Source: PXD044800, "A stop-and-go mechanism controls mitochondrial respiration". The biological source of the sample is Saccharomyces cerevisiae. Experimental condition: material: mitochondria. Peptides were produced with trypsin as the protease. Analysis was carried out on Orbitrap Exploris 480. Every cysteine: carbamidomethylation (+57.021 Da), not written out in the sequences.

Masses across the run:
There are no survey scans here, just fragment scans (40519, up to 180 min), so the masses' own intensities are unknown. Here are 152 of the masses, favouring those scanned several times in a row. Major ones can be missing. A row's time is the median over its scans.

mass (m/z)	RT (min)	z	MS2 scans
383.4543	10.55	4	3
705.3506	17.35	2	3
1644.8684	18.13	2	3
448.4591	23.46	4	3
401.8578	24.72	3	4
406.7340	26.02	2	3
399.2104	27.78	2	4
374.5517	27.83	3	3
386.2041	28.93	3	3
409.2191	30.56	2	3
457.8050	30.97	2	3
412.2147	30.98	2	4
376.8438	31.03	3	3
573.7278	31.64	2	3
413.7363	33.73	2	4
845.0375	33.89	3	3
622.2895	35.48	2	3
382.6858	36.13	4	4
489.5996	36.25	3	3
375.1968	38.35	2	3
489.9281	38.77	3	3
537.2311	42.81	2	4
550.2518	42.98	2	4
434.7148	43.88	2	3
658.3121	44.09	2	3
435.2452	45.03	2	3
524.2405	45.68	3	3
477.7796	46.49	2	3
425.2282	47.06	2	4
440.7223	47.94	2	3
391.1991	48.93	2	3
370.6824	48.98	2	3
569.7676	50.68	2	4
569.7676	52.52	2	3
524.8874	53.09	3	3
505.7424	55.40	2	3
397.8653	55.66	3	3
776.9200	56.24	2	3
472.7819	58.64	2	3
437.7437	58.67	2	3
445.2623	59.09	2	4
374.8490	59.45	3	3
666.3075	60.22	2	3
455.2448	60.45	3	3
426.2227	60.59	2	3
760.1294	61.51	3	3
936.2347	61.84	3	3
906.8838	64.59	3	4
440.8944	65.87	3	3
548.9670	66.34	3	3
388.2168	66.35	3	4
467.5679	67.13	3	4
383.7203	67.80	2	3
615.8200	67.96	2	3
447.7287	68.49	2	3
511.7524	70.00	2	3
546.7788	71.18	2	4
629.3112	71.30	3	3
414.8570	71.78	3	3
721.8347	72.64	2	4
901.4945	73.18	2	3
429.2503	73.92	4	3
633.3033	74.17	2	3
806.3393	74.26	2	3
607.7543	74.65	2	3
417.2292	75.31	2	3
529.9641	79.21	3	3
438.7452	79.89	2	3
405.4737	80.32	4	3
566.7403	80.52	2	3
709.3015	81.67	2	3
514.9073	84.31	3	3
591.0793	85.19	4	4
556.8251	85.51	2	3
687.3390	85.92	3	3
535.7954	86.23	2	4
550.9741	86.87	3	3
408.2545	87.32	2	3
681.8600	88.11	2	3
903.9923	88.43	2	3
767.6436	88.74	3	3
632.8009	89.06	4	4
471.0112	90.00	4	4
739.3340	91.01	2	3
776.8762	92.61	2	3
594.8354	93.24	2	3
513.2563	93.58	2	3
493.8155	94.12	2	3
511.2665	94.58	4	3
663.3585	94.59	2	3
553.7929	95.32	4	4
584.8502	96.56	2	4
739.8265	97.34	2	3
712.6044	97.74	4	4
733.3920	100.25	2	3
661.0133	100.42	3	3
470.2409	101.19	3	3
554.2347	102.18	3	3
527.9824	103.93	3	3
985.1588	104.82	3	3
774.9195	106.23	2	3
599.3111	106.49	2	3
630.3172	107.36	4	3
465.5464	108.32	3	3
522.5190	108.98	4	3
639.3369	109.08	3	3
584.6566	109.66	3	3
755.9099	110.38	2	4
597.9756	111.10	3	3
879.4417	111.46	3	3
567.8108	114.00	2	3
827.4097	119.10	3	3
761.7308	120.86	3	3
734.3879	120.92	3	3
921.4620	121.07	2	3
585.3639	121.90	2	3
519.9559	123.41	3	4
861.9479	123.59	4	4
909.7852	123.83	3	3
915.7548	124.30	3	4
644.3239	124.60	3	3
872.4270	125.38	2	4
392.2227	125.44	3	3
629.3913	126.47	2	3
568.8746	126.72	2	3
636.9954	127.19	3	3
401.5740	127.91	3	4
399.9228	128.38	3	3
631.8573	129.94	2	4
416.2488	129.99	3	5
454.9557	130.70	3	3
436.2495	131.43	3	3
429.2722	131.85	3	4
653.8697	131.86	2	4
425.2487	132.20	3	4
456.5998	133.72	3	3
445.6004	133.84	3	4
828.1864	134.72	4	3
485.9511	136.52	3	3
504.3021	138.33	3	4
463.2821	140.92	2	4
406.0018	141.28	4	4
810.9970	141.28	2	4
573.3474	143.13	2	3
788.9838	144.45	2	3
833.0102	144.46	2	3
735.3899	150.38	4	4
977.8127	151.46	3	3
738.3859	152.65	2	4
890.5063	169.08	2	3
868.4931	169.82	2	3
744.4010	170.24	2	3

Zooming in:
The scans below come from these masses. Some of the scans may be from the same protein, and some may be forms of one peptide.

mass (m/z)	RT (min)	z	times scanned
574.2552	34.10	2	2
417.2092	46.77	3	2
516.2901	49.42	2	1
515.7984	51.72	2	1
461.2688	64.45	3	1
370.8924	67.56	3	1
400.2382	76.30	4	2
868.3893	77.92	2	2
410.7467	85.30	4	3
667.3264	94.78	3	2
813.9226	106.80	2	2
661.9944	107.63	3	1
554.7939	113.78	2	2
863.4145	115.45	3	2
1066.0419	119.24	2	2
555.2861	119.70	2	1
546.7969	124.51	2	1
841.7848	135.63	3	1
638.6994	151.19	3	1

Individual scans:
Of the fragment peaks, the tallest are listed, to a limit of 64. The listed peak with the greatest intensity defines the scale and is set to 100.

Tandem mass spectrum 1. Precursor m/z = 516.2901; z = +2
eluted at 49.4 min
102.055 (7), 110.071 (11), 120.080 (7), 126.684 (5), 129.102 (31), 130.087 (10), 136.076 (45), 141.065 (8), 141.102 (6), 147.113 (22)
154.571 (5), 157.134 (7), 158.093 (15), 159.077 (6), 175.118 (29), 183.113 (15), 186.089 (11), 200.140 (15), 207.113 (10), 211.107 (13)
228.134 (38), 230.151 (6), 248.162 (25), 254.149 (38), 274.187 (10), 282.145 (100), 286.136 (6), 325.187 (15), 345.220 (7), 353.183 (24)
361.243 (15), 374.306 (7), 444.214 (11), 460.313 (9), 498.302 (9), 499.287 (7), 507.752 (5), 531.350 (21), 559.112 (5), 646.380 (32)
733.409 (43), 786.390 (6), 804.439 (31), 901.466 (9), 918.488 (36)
Identified fragments:
| m/z | ion |
|---|---|
| 147.11 | y(1) |
| 248.16 | y(2) |
| 361.24 | y(3) |
| 460.31 | y(4) |
| 531.35 | y(5) |
| 646.38 | y(6) |
| 733.41 | y(7) |
| 804.44 | y(8) |
| 918.49 | y(9) |
| 228.13 | b(2) |
| 129.10 | y(1)-18 |
| 130.09 | y(1)-17 |
| 230.15 | y(2)-18 |
| 901.47 | y(9)-17 |
| 211.11 | b(2)-17 |
| 282.15 | b(3)-17 |
| 200.14 | a(2) |
| 141.07 | int AS-18 |
| 158.09 | int NA-28 |
| 159.08 | int AS |
| 186.09 | int NA |
Top hit: INASN[Deamidated]AVITK (prob. 0.99)

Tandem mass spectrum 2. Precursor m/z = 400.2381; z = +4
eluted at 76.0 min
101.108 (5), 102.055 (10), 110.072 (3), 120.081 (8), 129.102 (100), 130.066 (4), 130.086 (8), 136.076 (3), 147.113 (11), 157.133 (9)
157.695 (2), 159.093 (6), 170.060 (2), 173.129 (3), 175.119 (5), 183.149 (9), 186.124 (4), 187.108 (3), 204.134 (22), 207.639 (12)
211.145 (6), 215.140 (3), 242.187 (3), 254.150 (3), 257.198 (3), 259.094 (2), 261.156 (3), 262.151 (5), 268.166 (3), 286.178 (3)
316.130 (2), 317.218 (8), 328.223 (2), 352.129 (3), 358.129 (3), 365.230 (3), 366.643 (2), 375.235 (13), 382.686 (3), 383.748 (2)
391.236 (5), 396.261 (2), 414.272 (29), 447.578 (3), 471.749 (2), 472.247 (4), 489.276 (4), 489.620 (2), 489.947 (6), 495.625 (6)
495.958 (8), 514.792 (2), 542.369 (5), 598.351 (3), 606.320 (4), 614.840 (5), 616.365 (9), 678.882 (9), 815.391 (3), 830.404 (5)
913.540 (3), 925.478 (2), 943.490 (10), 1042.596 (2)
Identified fragments:
| m/z | ion |
|---|---|
| 147.11 | y(1) |
| 204.13 | y(2) |
| 317.22 | y(3) |
| 414.27 | y(4) |
| 207.64 | y(4)^2 |
| 542.37 | y(5) |
| 328.22 | y(6)^2 |
| 913.54 | y(8) |
| 1042.60 | y(9) |
| 614.84 | y(10)^2 |
| 678.88 | y(11)^2 |
| 495.63 | y(12)^3 |
| 242.19 | b(2) |
| 186.12 | b(4)^3 |
| 943.49 | b(7) |
| 472.25 | b(7)^2 |
| 129.10 | y(1)-18 |
| 130.09 | y(1)-17 |
| 187.11 | y(2)-17 |
| 396.26 | y(4)-18 |
| 383.75 | y(7)-18^2 |
| 606.32 | y(10)-17^2 |
| 925.48 | b(7)-18 |
| 268.17 | int PLG |
| 101.11 | Imm-K |
| 102.06 | Imm-E |
| 159.09 | Imm-W |
| 495.96 | y(12)^3 isotope |
Top hit: IKKWEEELKPLGK (prob. 0.99)

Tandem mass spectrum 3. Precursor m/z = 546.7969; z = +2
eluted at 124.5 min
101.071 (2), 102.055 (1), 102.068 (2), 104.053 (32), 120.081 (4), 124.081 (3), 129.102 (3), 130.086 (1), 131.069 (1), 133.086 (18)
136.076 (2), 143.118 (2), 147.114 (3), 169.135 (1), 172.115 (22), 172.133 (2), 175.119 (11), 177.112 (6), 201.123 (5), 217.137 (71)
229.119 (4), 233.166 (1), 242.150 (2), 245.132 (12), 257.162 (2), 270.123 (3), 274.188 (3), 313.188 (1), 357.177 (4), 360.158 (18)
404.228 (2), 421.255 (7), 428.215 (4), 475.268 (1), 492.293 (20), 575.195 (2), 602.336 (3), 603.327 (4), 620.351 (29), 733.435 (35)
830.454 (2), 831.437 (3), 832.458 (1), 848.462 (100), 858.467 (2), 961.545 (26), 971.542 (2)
Identified fragments:
| m/z | ion |
|---|---|
| 175.12 | y(1) |
| 274.19 | y(2) |
| 421.26 | y(3) |
| 492.29 | y(4) |
| 620.35 | y(5) |
| 733.44 | y(6) |
| 848.46 | y(7) |
| 961.55 | y(8) |
| 245.13 | b(2) |
| 360.16 | b(3) |
| 257.16 | y(2)-17 |
| 404.23 | y(3)-17 |
| 475.27 | y(4)-17 |
| 603.33 | y(5)-17 |
| 830.45 | y(7)-18 |
| 831.44 | y(7)-17 |
| 217.14 | a(2) |
| 201.12 | int LD-28 |
| 229.12 | int LD |
| 242.15 | int LQ |
| 313.19 | int LQA |
| 357.18 | int DLQ |
| 428.22 | int DLQA |
| 101.07 | Imm-Q |
| 104.05 | Imm-M |
| 120.08 | Imm-F |
Top hit: MLDLQAFVR (prob. 0.99)

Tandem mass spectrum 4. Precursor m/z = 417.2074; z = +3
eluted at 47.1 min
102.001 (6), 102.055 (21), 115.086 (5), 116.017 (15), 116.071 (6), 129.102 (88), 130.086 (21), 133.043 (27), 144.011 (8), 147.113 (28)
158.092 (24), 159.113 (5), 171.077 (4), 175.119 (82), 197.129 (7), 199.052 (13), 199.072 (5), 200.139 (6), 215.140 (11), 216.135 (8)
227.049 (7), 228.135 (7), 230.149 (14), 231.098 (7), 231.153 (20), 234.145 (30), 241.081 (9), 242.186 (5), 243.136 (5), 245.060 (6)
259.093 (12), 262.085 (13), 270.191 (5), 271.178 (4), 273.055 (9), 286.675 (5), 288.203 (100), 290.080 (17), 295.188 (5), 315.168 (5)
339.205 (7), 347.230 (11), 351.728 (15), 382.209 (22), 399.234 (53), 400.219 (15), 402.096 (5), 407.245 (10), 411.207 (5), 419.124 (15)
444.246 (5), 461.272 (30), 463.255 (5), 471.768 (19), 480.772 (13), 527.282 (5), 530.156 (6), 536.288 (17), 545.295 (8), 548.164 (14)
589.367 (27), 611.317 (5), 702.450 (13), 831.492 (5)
Identified fragments:
| m/z | ion |
|---|---|
| 147.11 | y(1) |
| 234.15 | y(2) |
| 347.23 | y(3) |
| 461.27 | y(4) |
| 589.37 | y(5) |
| 295.19 | y(5)^2 |
| 702.45 | y(6) |
| 351.73 | y(6)^2 |
| 831.49 | y(7) |
| 480.77 | y(8)^2 |
| 545.30 | y(9)^2 |
| 290.08 | b(2) |
| 419.12 | b(3) |
| 548.16 | b(4) |
| 129.10 | y(1)-18 |
| 130.09 | y(1)-17 |
| 216.14 | y(2)-18 |
| 444.25 | y(4)-17 |
| 286.68 | y(5)-17^2 |
| 407.25 | y(7)-18^2 |
| 471.77 | y(8)-18^2 |
| 536.29 | y(9)-18^2 |
| 530.16 | b(4)-18 |
| 133.04 | a(1) |
| 262.09 | a(2) |
| 411.21 | parent-18^3 |
| 315.17 | int NLS |
| 102.06 | Imm-E |
Top hit: CEEEIKNLSK (prob. 0.99)

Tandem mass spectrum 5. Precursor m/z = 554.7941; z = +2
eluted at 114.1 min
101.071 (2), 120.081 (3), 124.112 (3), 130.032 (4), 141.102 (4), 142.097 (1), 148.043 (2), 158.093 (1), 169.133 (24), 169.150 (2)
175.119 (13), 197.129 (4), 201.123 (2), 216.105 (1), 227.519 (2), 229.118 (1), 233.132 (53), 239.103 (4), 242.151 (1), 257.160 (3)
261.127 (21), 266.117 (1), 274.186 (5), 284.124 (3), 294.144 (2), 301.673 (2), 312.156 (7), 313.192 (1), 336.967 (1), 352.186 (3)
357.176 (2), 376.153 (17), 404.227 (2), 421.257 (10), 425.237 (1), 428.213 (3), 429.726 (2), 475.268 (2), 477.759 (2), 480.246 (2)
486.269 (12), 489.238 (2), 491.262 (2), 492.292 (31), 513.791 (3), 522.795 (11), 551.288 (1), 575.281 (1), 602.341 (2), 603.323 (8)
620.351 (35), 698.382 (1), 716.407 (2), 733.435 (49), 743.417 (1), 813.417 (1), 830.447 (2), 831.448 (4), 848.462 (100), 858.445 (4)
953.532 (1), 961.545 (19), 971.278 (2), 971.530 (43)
Relative to scan 3, this peptide measures about 15.99 Da heavier. Shared peaks include scan 3's y(1), y(2), y(3), y(4), y(5), y(6), y(7) and y(8). Moved by the same mass: that scan's b(2) to 261.13, b(3) to 376.15.
Identified fragments:
| m/z | ion |
|---|---|
| 175.12 | y(1) |
| 274.19 | y(2) |
| 421.26 | y(3) |
| 492.29 | y(4) |
| 620.35 | y(5) |
| 733.44 | y(6) |
| 848.46 | y(7) |
| 961.55 | y(8) |
| 261.13 | b(2) |
| 376.15 | b(3) |
| 489.24 | b(4) |
| 158.09 | y(1)-17 |
| 257.16 | y(2)-17 |
| 404.23 | y(3)-17 |
| 475.27 | y(4)-17 |
| 603.32 | y(5)-17 |
| 716.41 | y(6)-17 |
| 830.45 | y(7)-18 |
| 197.13 | b(2)-64 |
| 312.16 | b(3)-64 |
| 425.24 | b(4)-64 |
| 233.13 | a(2) |
| 522.80 | parent-64^2 |
| 201.12 | int LD-28 |
| 229.12 | int LD |
| 242.15 | int LQ |
| 357.18 | int DLQ |
| 428.21 | int DLQA |
| 101.07 | Imm-Q |
| 120.08 | Imm-F |
Top hit: M[Oxidation]LDLQAFVR (prob. 0.99)

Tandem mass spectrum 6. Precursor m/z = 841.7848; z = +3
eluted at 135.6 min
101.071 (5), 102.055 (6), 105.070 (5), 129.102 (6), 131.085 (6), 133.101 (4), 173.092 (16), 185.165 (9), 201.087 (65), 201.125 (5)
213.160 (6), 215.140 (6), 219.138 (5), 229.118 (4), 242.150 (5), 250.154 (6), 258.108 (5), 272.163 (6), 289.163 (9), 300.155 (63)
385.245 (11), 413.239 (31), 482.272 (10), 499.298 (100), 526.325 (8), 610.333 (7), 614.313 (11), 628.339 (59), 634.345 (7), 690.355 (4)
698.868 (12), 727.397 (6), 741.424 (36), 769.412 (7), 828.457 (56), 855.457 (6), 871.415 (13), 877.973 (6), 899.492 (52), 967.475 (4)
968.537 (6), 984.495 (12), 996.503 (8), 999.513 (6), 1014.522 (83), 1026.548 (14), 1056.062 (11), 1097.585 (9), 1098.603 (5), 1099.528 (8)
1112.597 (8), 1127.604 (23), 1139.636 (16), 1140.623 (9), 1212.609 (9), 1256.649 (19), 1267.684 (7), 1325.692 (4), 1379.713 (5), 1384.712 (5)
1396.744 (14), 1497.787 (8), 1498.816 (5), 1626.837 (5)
Identified fragments:
| m/z | ion |
|---|---|
| 289.16 | y(3) |
| 499.30 | y(5) |
| 250.15 | y(5)^2 |
| 628.34 | y(6) |
| 741.42 | y(7) |
| 828.46 | y(8) |
| 899.49 | y(9) |
| 1014.52 | y(10) |
| 1127.60 | y(11) |
| 1256.65 | y(12) |
| 1384.71 | y(13) |
| 1497.79 | y(14) |
| 1626.84 | y(15) |
| 877.97 | y(16)^2 |
| 999.51 | y(18)^2 |
| 1056.06 | y(19)^2 |
| 1112.60 | y(20)^2 |
| 201.09 | b(2) |
| 300.16 | b(3) |
| 413.24 | b(4) |
| 526.33 | b(5) |
| 769.41 | b(7) |
| 1026.55 | b(9) |
| 1139.64 | b(10) |
| 1267.68 | b(11) |
| 634.35 | b(11)^2 |
| 1396.74 | b(12) |
| 698.87 | b(12)^2 |
| 482.27 | y(5)-17 |
| 610.33 | y(6)-18 |
| 996.50 | y(10)-18 |
| 1379.71 | b(12)-17 |
| 690.36 | b(12)-17^2 |
| 173.09 | a(2) |
| 272.16 | a(3) |
| 385.25 | a(4) |
| 185.17 | int VI-28 |
| 201.13 | int SL |
| 213.16 | int VI |
| 229.12 | int EV |
| 242.15 | int LQ |
| 258.11 | int QE |
| 101.07 | Imm-Q |
| 102.06 | Imm-E |
Top hit: AEVILNEKELQEIDASLEPLGGR (prob. 0.99)

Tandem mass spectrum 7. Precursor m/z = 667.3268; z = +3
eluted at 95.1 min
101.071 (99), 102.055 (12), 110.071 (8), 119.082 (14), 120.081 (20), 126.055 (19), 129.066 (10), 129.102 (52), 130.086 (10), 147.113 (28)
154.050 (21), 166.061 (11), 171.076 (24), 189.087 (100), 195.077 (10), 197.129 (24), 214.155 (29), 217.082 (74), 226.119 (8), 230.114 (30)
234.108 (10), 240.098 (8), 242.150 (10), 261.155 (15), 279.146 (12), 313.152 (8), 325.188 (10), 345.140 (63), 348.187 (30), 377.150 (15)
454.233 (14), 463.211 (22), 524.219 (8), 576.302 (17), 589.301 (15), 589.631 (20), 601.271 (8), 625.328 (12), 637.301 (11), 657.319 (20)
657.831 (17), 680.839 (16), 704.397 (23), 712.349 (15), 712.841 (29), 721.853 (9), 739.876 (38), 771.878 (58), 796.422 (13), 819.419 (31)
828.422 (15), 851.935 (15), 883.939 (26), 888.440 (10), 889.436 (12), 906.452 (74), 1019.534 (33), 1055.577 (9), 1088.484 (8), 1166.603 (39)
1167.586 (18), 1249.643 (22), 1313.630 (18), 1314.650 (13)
Identified fragments:
| m/z | ion |
|---|---|
| 147.11 | y(1) |
| 261.16 | y(2) |
| 348.19 | y(3) |
| 463.21 | y(4) |
| 576.30 | y(5) |
| 704.40 | y(6) |
| 819.42 | y(7) |
| 906.45 | y(8) |
| 1019.53 | y(9) |
| 1166.60 | y(10) |
| 1313.63 | y(11) |
| 657.32 | y(11)^2 |
| 771.88 | y(13)^2 |
| 828.42 | y(14)^2 |
| 217.08 | b(2) |
| 345.14 | b(3) |
| 712.84 | b(12)^2 |
| 129.10 | y(1)-18 |
| 130.09 | y(1)-17 |
| 888.44 | y(8)-18 |
| 1249.64 | y(11)-64 |
| 625.33 | y(11)-64^2 |
| 712.35 | y(12)-18^2 |
| 739.88 | y(13)-64^2 |
| 796.42 | y(14)-64^2 |
| 883.94 | y(15)-17^2 |
| 189.09 | a(2) |
| 214.16 | int QI-28 |
| 230.11 | int TQ |
| 242.15 | int QI |
| 377.15 | int TQM[Oxidation] |
| 524.22 | int TQM[Oxidation]F |
| 101.07 | Imm-Q |
| 102.06 | Imm-E |
| 120.08 | Imm-F |
Top hit: SEQITQM[Oxidation]FLSDKIDSNK (prob. 0.99)

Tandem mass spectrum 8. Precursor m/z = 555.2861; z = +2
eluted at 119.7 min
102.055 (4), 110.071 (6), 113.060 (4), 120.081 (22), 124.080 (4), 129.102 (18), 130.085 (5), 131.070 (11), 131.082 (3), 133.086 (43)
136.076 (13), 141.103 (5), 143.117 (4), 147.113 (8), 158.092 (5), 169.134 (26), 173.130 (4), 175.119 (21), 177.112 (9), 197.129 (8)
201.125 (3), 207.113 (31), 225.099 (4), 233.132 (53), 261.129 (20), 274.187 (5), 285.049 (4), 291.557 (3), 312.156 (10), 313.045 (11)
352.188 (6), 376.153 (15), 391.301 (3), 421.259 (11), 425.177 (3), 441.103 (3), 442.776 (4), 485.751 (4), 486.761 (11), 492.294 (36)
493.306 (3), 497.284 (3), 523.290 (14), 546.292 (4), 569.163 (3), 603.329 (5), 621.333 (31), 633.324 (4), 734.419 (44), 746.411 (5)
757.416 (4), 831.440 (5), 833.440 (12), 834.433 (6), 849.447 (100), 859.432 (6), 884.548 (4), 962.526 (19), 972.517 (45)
Against scan 5, the neutral mass is about 0.98 Da heavier. Recurring here: scan 5's b(2), b(3), y(1), y(2), y(3) and y(4). Shifted by that mass: that scan's y(5) to 621.33, y(6) to 734.42, y(7) to 849.45, y(8) to 962.53.
Identified fragments:
| m/z | ion |
|---|---|
| 175.12 | y(1) |
| 274.19 | y(2) |
| 421.26 | y(3) |
| 492.29 | y(4) |
| 621.33 | y(5) |
| 734.42 | y(6) |
| 849.45 | y(7) |
| 962.53 | y(8) |
| 261.13 | b(2) |
| 376.15 | b(3) |
| 158.09 | y(1)-17 |
| 831.44 | y(7)-18 |
| 197.13 | b(2)-64 |
| 312.16 | b(3)-64 |
| 233.13 | a(2) |
| 523.29 | parent-64^2 |
| 120.08 | Imm-F |
Top hit: M[Oxidation]LDLQ[Deamidated]AFVR (prob. 0.99)

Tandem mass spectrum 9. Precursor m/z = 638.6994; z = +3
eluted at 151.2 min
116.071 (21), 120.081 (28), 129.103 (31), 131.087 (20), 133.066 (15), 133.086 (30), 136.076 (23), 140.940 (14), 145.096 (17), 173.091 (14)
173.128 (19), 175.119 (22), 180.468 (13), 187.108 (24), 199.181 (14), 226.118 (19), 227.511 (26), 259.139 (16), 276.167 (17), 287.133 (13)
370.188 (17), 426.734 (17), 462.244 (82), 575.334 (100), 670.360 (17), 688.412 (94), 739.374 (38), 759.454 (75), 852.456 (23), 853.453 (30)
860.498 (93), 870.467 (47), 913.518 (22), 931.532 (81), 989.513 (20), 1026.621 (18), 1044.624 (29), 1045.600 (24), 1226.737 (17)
Identified fragments:
| m/z | ion |
|---|---|
| 175.12 | y(1) |
| 276.17 | y(2) |
| 462.24 | y(3) |
| 575.33 | y(4) |
| 688.41 | y(5) |
| 759.45 | y(6) |
| 860.50 | y(7) |
| 931.53 | y(8) |
| 1044.62 | y(9) |
| 187.11 | b(2) |
| 670.36 | b(7) |
| 870.47 | b(9) |
| 259.14 | y(2)-17 |
| 913.52 | y(8)-18 |
| 1026.62 | y(9)-18 |
| 1226.74 | y(11)-18 |
| 226.12 | b(3)-18 |
| 739.37 | b(8)-18 |
| 852.46 | b(9)-18 |
| 853.45 | b(9)-17 |
| 145.10 | int AT-28 |
| 173.09 | int AT |
Top hit: VSGAQNLSLLATALIWTR (prob. 0.99)

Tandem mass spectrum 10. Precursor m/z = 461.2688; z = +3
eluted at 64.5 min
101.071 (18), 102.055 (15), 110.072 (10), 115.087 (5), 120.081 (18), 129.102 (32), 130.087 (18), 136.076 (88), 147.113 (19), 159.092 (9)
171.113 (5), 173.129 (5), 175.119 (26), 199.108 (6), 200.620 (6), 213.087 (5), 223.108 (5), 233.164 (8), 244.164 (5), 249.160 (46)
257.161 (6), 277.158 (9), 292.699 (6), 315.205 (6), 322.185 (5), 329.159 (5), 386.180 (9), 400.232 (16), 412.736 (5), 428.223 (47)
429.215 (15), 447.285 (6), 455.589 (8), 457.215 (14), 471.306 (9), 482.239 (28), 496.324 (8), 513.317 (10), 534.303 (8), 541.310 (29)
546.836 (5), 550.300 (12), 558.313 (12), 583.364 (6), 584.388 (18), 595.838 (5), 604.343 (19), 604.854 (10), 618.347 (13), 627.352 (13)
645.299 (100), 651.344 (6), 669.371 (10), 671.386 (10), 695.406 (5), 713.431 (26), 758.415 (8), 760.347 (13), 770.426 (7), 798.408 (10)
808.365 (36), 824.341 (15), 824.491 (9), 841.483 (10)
Identified fragments:
| m/z | ion |
|---|---|
| 147.11 | y(1) |
| 315.21 | y(3) |
| 471.31 | y(4) |
| 584.39 | y(5) |
| 292.70 | y(5)^2 |
| 713.43 | y(6) |
| 841.48 | y(7) |
| 329.16 | b(3) |
| 428.22 | b(4) |
| 541.31 | b(5) |
| 669.37 | b(6) |
| 798.41 | b(7) |
| 534.30 | b(9)^2 |
| 618.35 | b(11)^2 |
| 129.10 | y(1)-18 |
| 130.09 | y(1)-17 |
| 412.74 | y(7)-17^2 |
| 546.84 | y(10)-18^2 |
| 400.23 | a(4) |
| 513.32 | a(5) |
| 455.59 | parent-17^3 |
| 101.07 | Imm-Q |
| 102.06 | Imm-E |
Top hit: DRGVLQEIRPAK (prob. 0.99)

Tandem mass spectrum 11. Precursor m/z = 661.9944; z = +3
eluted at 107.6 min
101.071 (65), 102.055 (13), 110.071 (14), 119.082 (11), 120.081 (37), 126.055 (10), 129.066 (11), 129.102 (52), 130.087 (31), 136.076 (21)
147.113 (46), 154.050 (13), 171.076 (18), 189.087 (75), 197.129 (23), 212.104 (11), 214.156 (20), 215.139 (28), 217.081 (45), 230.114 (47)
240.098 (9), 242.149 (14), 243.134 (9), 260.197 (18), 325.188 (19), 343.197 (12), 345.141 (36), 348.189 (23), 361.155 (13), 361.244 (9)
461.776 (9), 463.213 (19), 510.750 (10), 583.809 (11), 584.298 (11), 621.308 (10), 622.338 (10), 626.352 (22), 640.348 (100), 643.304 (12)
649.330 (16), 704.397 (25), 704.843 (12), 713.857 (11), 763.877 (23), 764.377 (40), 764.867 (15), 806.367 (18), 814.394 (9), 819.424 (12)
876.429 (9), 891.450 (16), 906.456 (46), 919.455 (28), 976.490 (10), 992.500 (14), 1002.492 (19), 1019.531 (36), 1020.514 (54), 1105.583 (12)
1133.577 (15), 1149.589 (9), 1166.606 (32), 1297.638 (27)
Relative to scan 7, the neutral mass is about 16.00 Da lighter. Shared peaks include scan 7's y(1), y(3), y(4), y(6), y(7), y(8), y(9) and y(10). Shifted by that mass, divided by the ion's charge: that scan's b(12)^2 to 704.84, y(11) to 1297.64, y(11)^2 to 649.33, y(13)^2 to 763.88.
Identified fragments:
| m/z | ion |
|---|---|
| 147.11 | y(1) |
| 348.19 | y(3) |
| 463.21 | y(4) |
| 704.40 | y(6) |
| 819.42 | y(7) |
| 906.46 | y(8) |
| 1019.53 | y(9) |
| 1166.61 | y(10) |
| 583.81 | y(10)^2 |
| 1297.64 | y(11) |
| 649.33 | y(11)^2 |
| 763.88 | y(13)^2 |
| 217.08 | b(2) |
| 345.14 | b(3) |
| 704.84 | b(12)^2 |
| 129.10 | y(1)-18 |
| 130.09 | y(1)-17 |
| 1149.59 | y(10)-17 |
| 189.09 | a(2) |
| 325.19 | int QIT-18 |
| 343.20 | int QIT |
| 361.16 | int TQM |
| 101.07 | Imm-Q |
| 102.06 | Imm-E |
| 120.08 | Imm-F |
| 764.38 | y(13)^2 isotope |
Top hit: SEQITQMFLSDKIDSNK (prob. 0.99)

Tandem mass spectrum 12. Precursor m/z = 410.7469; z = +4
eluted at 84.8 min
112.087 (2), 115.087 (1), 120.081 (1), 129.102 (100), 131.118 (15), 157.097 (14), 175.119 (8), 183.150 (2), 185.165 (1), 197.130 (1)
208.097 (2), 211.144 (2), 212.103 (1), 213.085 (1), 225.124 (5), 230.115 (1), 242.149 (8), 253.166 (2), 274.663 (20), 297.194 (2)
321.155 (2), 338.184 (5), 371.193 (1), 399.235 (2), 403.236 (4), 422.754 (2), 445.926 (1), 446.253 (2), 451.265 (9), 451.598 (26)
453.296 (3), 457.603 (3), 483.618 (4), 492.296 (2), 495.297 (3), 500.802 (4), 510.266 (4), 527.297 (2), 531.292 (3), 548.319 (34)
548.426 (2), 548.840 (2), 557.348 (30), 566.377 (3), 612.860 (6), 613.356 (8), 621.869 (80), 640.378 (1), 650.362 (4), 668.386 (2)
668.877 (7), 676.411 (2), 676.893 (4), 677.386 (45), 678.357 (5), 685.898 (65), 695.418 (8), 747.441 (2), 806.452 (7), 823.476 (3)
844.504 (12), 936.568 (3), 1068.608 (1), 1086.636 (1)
Identified fragments:
| m/z | ion |
|---|---|
| 175.12 | y(1) |
| 338.18 | y(2) |
| 451.27 | y(3) |
| 548.32 | y(4) |
| 274.66 | y(4)^2 |
| 676.41 | y(5) |
| 844.50 | y(7) |
| 422.75 | y(7)^2 |
| 500.80 | y(8)^2 |
| 557.35 | y(9)^2 |
| 621.87 | y(10)^2 |
| 685.90 | y(11)^2 |
| 457.60 | y(11)^3 |
| 495.30 | y(12)^3 |
| 157.10 | b(2) |
| 321.16 | y(2)-17 |
| 531.29 | y(4)-17 |
| 492.30 | y(8)-17^2 |
| 548.84 | y(9)-17^2 |
| 612.86 | y(10)-18^2 |
| 613.36 | y(10)-17^2 |
| 676.89 | y(11)-18^2 |
| 677.39 | y(11)-17^2 |
| 129.10 | a(2) |
| 183.15 | int PL-28 |
| 211.14 | int PL |
| 242.15 | int LQ |
| 297.19 | int PAK |
| 371.19 | int LQE |
| 399.24 | int EIR |
| 453.30 | int RPAK |
| 527.30 | int QEIR |
| 112.09 | Imm-R-17 |
Top hit: GVLQEIRPAKPLYR (prob. 0.99)

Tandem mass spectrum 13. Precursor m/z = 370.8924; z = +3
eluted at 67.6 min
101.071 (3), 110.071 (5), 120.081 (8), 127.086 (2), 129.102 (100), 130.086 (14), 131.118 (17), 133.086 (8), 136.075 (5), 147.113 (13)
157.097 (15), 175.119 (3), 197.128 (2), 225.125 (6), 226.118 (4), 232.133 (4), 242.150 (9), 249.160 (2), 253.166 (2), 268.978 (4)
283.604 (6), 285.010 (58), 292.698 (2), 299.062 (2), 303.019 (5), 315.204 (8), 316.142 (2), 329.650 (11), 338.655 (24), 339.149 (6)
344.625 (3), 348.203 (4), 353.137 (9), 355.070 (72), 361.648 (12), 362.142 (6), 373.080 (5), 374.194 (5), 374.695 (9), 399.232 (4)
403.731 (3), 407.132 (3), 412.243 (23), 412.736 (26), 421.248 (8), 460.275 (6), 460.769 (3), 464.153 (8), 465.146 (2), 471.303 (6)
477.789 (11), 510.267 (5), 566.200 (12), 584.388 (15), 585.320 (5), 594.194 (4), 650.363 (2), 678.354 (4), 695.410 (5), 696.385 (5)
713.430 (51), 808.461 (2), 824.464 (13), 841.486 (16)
Compared with scan 10, this peptide measures about 271.13 Da lighter. Recurring here: that scan's y(1), y(3), y(4), y(5), y(5)^2, y(6) and y(7). Shifted by that mass: that scan's b(4) to 157.10 (b(2) here).
Identified fragments:
| m/z | ion |
|---|---|
| 147.11 | y(1) |
| 315.20 | y(3) |
| 471.30 | y(4) |
| 584.39 | y(5) |
| 292.70 | y(5)^2 |
| 713.43 | y(6) |
| 841.49 | y(7) |
| 421.25 | y(7)^2 |
| 477.79 | y(8)^2 |
| 157.10 | b(2) |
| 130.09 | y(1)-17 |
| 824.46 | y(7)-17 |
| 412.24 | y(7)-18^2 |
| 412.74 | y(7)-17^2 |
| 129.10 | a(2) |
| 242.15 | int LQ |
| 399.23 | int EIR |
| 101.07 | Imm-Q |
Top hit: GVLQEIRPAK (prob. 0.99)

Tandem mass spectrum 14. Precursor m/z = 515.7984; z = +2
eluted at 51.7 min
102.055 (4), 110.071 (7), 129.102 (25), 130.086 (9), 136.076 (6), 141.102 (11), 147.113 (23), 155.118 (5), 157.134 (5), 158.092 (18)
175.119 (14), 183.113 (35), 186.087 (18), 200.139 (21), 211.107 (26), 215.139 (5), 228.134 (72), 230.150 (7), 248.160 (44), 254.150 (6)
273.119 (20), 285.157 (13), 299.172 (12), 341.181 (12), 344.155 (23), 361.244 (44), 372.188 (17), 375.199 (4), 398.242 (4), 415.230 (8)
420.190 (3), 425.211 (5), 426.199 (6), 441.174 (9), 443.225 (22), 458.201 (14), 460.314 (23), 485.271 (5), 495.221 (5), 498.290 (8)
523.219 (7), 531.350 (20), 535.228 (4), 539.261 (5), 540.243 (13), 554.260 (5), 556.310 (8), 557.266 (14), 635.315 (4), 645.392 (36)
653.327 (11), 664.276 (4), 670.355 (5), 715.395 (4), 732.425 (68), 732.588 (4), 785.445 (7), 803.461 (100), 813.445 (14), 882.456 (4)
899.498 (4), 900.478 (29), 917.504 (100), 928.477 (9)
Relative to scan 1, the neutral mass is about 0.98 Da lighter. The peaks in common include that scan's b(2), y(1), y(2), y(3), y(4) and y(5). Moved by the same mass: scan 1's y(6) to 645.39, y(7) to 732.43, y(8) to 803.46, y(9) to 917.50.
Identified fragments:
| m/z | ion |
|---|---|
| 147.11 | y(1) |
| 248.16 | y(2) |
| 361.24 | y(3) |
| 460.31 | y(4) |
| 531.35 | y(5) |
| 645.39 | y(6) |
| 732.43 | y(7) |
| 803.46 | y(8) |
| 917.50 | y(9) |
| 228.13 | b(2) |
| 299.17 | b(3) |
| 670.36 | b(7) |
| 129.10 | y(1)-18 |
| 130.09 | y(1)-17 |
| 230.15 | y(2)-18 |
| 715.40 | y(7)-17 |
| 785.45 | y(8)-18 |
| 899.50 | y(9)-18 |
| 900.48 | y(9)-17 |
| 211.11 | b(2)-17 |
| 554.26 | b(6)-17 |
| 653.33 | b(7)-17 |
| 200.14 | a(2) |
| 158.09 | int NA-28 |
| 186.09 | int NA |
| 215.14 | int IT |
| 273.12 | int NAS |
| 285.16 | int NAV |
| 344.16 | int ASNA |
| 372.19 | int SNAV |
| 398.24 | int NAVI |
Top hit: INASNAVITK (prob. 0.99)

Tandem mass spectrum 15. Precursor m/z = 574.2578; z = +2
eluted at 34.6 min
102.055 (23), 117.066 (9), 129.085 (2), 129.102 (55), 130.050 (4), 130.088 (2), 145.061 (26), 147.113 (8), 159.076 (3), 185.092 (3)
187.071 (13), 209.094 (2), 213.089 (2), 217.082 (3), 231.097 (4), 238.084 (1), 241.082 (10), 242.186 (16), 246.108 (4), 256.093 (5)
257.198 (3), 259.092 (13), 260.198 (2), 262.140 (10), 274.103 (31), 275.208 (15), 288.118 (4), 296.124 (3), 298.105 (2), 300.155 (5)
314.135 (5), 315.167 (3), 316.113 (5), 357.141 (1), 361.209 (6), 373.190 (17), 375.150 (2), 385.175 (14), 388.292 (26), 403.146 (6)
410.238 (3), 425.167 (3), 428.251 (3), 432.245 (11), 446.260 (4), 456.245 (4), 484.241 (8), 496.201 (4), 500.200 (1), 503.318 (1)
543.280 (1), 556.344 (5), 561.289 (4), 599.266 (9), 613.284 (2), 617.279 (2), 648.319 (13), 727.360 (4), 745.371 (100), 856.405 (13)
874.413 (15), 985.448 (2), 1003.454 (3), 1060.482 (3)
Identified fragments:
| m/z | ion |
|---|---|
| 147.11 | y(1) |
| 262.14 | y(2) |
| 361.21 | y(3) |
| 432.25 | y(4) |
| 561.29 | y(5) |
| 648.32 | y(6) |
| 745.37 | y(7) |
| 373.19 | y(7)^2 |
| 874.41 | y(8) |
| 1003.45 | y(9) |
| 1060.48 | y(10) |
| 145.06 | b(2) |
| 274.10 | b(3) |
| 403.15 | b(4) |
| 500.20 | b(5) |
| 129.10 | y(1)-18 |
| 130.09 | y(1)-17 |
| 543.28 | y(5)-18 |
| 727.36 | y(7)-18 |
| 856.41 | y(8)-18 |
| 985.45 | y(9)-18 |
| 256.09 | b(3)-18 |
| 117.07 | a(2) |
| 246.11 | a(3) |
| 375.15 | a(4) |
| 159.08 | int GE-28 |
| 185.09 | int PS |
| 187.07 | int GE |
| 217.08 | int SE |
| 231.10 | int EE-28 |
| 241.08 | int EE-18 |
| 259.09 | int EE |
| 288.12 | int SEA |
| 296.12 | int EPS-18 |
| 298.11 | int GEE-18 |
| 300.16 | int EAV |
| 314.14 | int EPS |
| 316.11 | int GEE |
| 484.24 | int PSEAV |
| 599.27 | int PSEAVD |
| 102.06 | Imm-E |
Top hit: SGEEPSEAVDK (prob. 0.99)

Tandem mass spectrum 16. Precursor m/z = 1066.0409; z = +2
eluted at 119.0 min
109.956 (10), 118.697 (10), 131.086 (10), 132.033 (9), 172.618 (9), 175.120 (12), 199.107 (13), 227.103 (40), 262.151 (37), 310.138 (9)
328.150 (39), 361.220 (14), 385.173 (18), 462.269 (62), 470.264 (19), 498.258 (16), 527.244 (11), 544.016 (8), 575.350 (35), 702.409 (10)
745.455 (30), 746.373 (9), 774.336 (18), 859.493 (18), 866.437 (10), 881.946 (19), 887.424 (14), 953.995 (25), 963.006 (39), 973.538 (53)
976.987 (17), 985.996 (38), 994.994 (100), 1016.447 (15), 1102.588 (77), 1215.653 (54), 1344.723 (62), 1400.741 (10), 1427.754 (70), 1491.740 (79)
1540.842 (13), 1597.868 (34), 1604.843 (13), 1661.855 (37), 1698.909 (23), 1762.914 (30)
Identified fragments:
| m/z | ion |
|---|---|
| 175.12 | y(1) |
| 262.15 | y(2) |
| 361.22 | y(3) |
| 462.27 | y(4) |
| 575.35 | y(5) |
| 745.46 | y(7) |
| 859.49 | y(8) |
| 973.54 | y(9) |
| 1102.59 | y(10) |
| 1215.65 | y(11) |
| 1344.72 | y(12) |
| 1491.74 | y(13) |
| 746.37 | y(13)^2 |
| 1604.84 | y(14) |
| 1661.86 | y(15) |
| 1762.91 | y(16) |
| 881.95 | y(16)^2 |
| 994.99 | y(18)^2 |
| 527.24 | b(6) |
| 1427.75 | y(13)-64 |
| 1698.91 | y(16)-64 |
| 963.01 | y(18)-64^2 |
| 986.00 | y(18)-18^2 |
| 199.11 | int PE-28 |
| 227.10 | int PE |
| 310.14 | int PET-18 |
| 328.15 | int PET |
| 385.17 | int PETG |
| 498.26 | int PETGI |
Top hit: AAPETGIM[Oxidation]ELENNGLITVSR (prob. 0.99)

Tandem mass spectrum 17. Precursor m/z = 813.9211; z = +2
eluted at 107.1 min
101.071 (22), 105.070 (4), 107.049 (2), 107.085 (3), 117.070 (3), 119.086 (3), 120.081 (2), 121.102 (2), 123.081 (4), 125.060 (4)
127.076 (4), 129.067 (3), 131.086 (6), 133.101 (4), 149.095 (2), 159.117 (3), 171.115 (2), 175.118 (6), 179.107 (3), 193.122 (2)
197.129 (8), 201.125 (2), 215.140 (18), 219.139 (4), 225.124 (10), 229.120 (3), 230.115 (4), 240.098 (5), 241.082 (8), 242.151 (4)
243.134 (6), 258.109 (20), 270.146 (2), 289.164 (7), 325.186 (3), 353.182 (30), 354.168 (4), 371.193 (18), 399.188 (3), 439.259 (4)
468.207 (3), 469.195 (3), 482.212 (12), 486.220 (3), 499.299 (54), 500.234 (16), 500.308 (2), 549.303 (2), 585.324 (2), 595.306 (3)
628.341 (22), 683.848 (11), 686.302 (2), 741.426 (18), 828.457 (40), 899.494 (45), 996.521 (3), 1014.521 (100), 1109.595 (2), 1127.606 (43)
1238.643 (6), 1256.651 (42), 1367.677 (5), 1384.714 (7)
Against scan 6, this peptide measures about 896.50 Da lighter. The peaks in common include scan 6's y(6), y(7), y(8), y(9), y(10), y(11), y(12) and y(13). Shifted by that mass: scan 6's b(10) to 243.13 (b(2) here), b(12) to 500.23 (b(4) here).
Identified fragments:
| m/z | ion |
|---|---|
| 175.12 | y(1) |
| 289.16 | y(3) |
| 499.30 | y(5) |
| 628.34 | y(6) |
| 741.43 | y(7) |
| 828.46 | y(8) |
| 899.49 | y(9) |
| 1014.52 | y(10) |
| 1127.61 | y(11) |
| 1256.65 | y(12) |
| 1384.71 | y(13) |
| 243.13 | b(2) |
| 371.19 | b(3) |
| 500.23 | b(4) |
| 1109.60 | y(11)-18 |
| 1238.64 | y(12)-18 |
| 1367.68 | y(13)-17 |
| 683.85 | y(13)-18^2 |
| 225.12 | b(2)-18 |
| 353.18 | b(3)-18 |
| 354.17 | b(3)-17 |
| 595.31 | b(5)-18 |
| 215.14 | a(2) |
| 201.13 | int SL |
| 229.12 | int ID |
| 230.12 | int QE-28 |
| 240.10 | int QE-18 |
| 242.15 | int LQ |
| 258.11 | int QE |
| 325.19 | int PLGG |
| 486.22 | int QEID |
| 101.07 | Imm-Q |
Top hit: ELQEIDASLEPLGGR (prob. 0.99)

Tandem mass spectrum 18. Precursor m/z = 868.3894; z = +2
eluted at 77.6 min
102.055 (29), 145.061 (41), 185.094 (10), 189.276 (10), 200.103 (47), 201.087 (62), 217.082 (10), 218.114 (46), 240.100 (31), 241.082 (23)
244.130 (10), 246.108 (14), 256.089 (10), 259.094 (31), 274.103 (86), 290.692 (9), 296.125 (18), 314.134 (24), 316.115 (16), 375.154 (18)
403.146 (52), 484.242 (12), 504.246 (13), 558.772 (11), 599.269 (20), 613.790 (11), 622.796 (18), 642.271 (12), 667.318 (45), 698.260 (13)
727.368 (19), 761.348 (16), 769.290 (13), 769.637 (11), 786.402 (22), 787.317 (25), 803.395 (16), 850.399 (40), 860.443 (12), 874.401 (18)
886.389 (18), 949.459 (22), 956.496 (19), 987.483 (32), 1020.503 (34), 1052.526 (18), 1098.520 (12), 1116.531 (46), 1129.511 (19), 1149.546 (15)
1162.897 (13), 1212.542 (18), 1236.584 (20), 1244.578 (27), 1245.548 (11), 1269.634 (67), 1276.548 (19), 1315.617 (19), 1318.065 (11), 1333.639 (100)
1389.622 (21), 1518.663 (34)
Relative to scan 15, the neutral mass is about 588.26 Da heavier. Shared peaks include scan 15's b(2), b(3) and b(4). Shifted by that mass: that scan's y(2) to 850.40 (y(7) here), y(3) to 949.46 (y(8) here), y(4) to 1020.50 (y(9) here), y(5) to 1149.55 (y(10) here), y(6) to 1236.58 (y(11) here).
Identified fragments:
| m/z | ion |
|---|---|
| 218.11 | y(2) |
| 850.40 | y(7) |
| 949.46 | y(8) |
| 1020.50 | y(9) |
| 1149.55 | y(10) |
| 1236.58 | y(11) |
| 1333.64 | y(12) |
| 667.32 | y(12)^2 |
| 145.06 | b(2) |
| 274.10 | b(3) |
| 403.15 | b(4) |
| 787.32 | b(8) |
| 886.39 | b(9) |
| 1129.51 | b(11) |
| 1276.55 | b(12) |
| 1389.62 | b(13) |
| 1518.66 | b(14) |
| 200.10 | y(2)-18 |
| 201.09 | y(2)-17 |
| 786.40 | y(7)-64 |
| 1269.63 | y(12)-64 |
| 1315.62 | y(12)-18 |
| 256.09 | b(3)-18 |
| 698.26 | b(7)-18 |
| 769.29 | b(8)-18 |
| 1212.54 | b(12)-64 |
| 246.11 | a(3) |
| 375.15 | a(4) |
| 185.09 | int PS |
| 217.08 | int SE |
| 241.08 | int EE-18 |
| 244.13 | int DK |
| 259.09 | int EE |
| 296.13 | int EPS-18 |
| 314.13 | int EPS |
| 316.12 | int GEE |
| 484.24 | int PSEAV |
| 504.25 | int DKM[Oxidation]I |
| 599.27 | int PSEAVD |
| 102.06 | Imm-E |
Top hit: SGEEPSEAVDKM[Oxidation]IEQA (prob. 0.99)

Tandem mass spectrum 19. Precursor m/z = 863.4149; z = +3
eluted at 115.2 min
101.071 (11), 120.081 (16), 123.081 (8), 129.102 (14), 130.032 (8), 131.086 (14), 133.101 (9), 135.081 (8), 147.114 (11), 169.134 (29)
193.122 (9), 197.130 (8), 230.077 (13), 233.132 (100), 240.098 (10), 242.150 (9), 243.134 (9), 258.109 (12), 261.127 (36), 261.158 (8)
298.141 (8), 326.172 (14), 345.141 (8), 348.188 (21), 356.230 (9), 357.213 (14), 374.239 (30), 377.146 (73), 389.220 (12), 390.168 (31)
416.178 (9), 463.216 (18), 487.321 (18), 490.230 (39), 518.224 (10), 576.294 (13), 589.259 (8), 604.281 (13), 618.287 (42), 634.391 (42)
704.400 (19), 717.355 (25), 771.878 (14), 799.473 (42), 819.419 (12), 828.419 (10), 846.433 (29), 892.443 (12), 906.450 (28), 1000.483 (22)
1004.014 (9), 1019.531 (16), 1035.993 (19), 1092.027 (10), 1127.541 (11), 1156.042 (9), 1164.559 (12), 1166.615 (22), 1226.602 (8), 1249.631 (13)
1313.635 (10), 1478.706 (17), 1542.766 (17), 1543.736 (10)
Against scan 7, this peptide measures about 588.26 Da heavier. The peaks in common include that scan's y(6), y(7), y(8), y(9), y(10), y(11), y(13)^2 and y(14)^2.
Identified fragments:
| m/z | ion |
|---|---|
| 147.11 | y(1) |
| 261.16 | y(2) |
| 348.19 | y(3) |
| 463.22 | y(4) |
| 576.29 | y(5) |
| 704.40 | y(6) |
| 819.42 | y(7) |
| 906.45 | y(8) |
| 1019.53 | y(9) |
| 1166.62 | y(10) |
| 1313.64 | y(11) |
| 1542.77 | y(13) |
| 771.88 | y(13)^2 |
| 828.42 | y(14)^2 |
| 892.44 | y(15)^2 |
| 1000.48 | y(17)^2 |
| 1035.99 | y(18)^2 |
| 261.13 | b(2) |
| 390.17 | b(3) |
| 518.22 | b(4) |
| 589.26 | b(5) |
| 1164.56 | b(20)^2 |
| 129.10 | y(1)-18 |
| 197.13 | b(2)-64 |
| 326.17 | b(3)-64 |
| 1156.04 | b(20)-17^2 |
| 233.13 | a(2) |
| 490.23 | a(4) |
| 240.10 | int EQ-18 |
| 242.15 | int QI |
| 243.13 | int IE |
| 258.11 | int EQ |
| 345.14 | int SEQ |
| 357.21 | int DKI |
| 377.15 | int TQM[Oxidation] |
| 416.18 | int EQAS |
| 101.07 | Imm-Q |
| 120.08 | Imm-F |
Top hit: M[Oxidation]IEQASEQITQM[Oxidation]FLSDKIDSNK (prob. 0.99)

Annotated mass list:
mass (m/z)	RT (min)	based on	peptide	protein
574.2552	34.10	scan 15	SGEEPSEAVDK	YME2
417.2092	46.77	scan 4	CEEEIKNLSK	YME2
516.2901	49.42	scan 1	INASN[Deamidated]AVITK	YME2
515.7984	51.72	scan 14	INASNAVITK	YME2
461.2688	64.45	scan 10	DRGVLQEIRPAK	YME2
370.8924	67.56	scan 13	GVLQEIRPAK	YME2
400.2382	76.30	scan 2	IKKWEEELKPLGK	YME2
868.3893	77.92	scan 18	SGEEPSEAVDKM[Oxidation]IEQA	YME2
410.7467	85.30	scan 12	GVLQEIRPAKPLYR	YME2
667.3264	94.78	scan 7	SEQITQM[Oxidation]FLSDKIDSNK	YME2
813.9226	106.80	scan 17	ELQEIDASLEPLGGR	YME2
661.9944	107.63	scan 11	SEQITQMFLSDKIDSNK	YME2
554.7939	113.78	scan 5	M[Oxidation]LDLQAFVR	YME2
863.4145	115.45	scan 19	M[Oxidation]IEQASEQITQM[Oxidation]FLSDKIDSNK	YME2
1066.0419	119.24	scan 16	AAPETGIM[Oxidation]ELENNGLITVSR	YME2
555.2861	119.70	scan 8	M[Oxidation]LDLQ[Deamidated]AFVR	YME2
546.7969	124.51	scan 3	MLDLQAFVR	YME2
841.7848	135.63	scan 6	AEVILNEKELQEIDASLEPLGGR	YME2
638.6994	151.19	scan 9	VSGAQNLSLLATALIWTR	MPC3

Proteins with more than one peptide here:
- Scans 1, 2, 3, 4, 5, 6, 7, 8, 10, 11, 12, 13, 14, 15, 16, 17, 18 and 19: 14 peptides of Mitochondrial escape protein 2 (YME2, P32843). These scans cover residues 637-668, 672-704, 734-769, 801-813 and 831-850 of its 850 residues.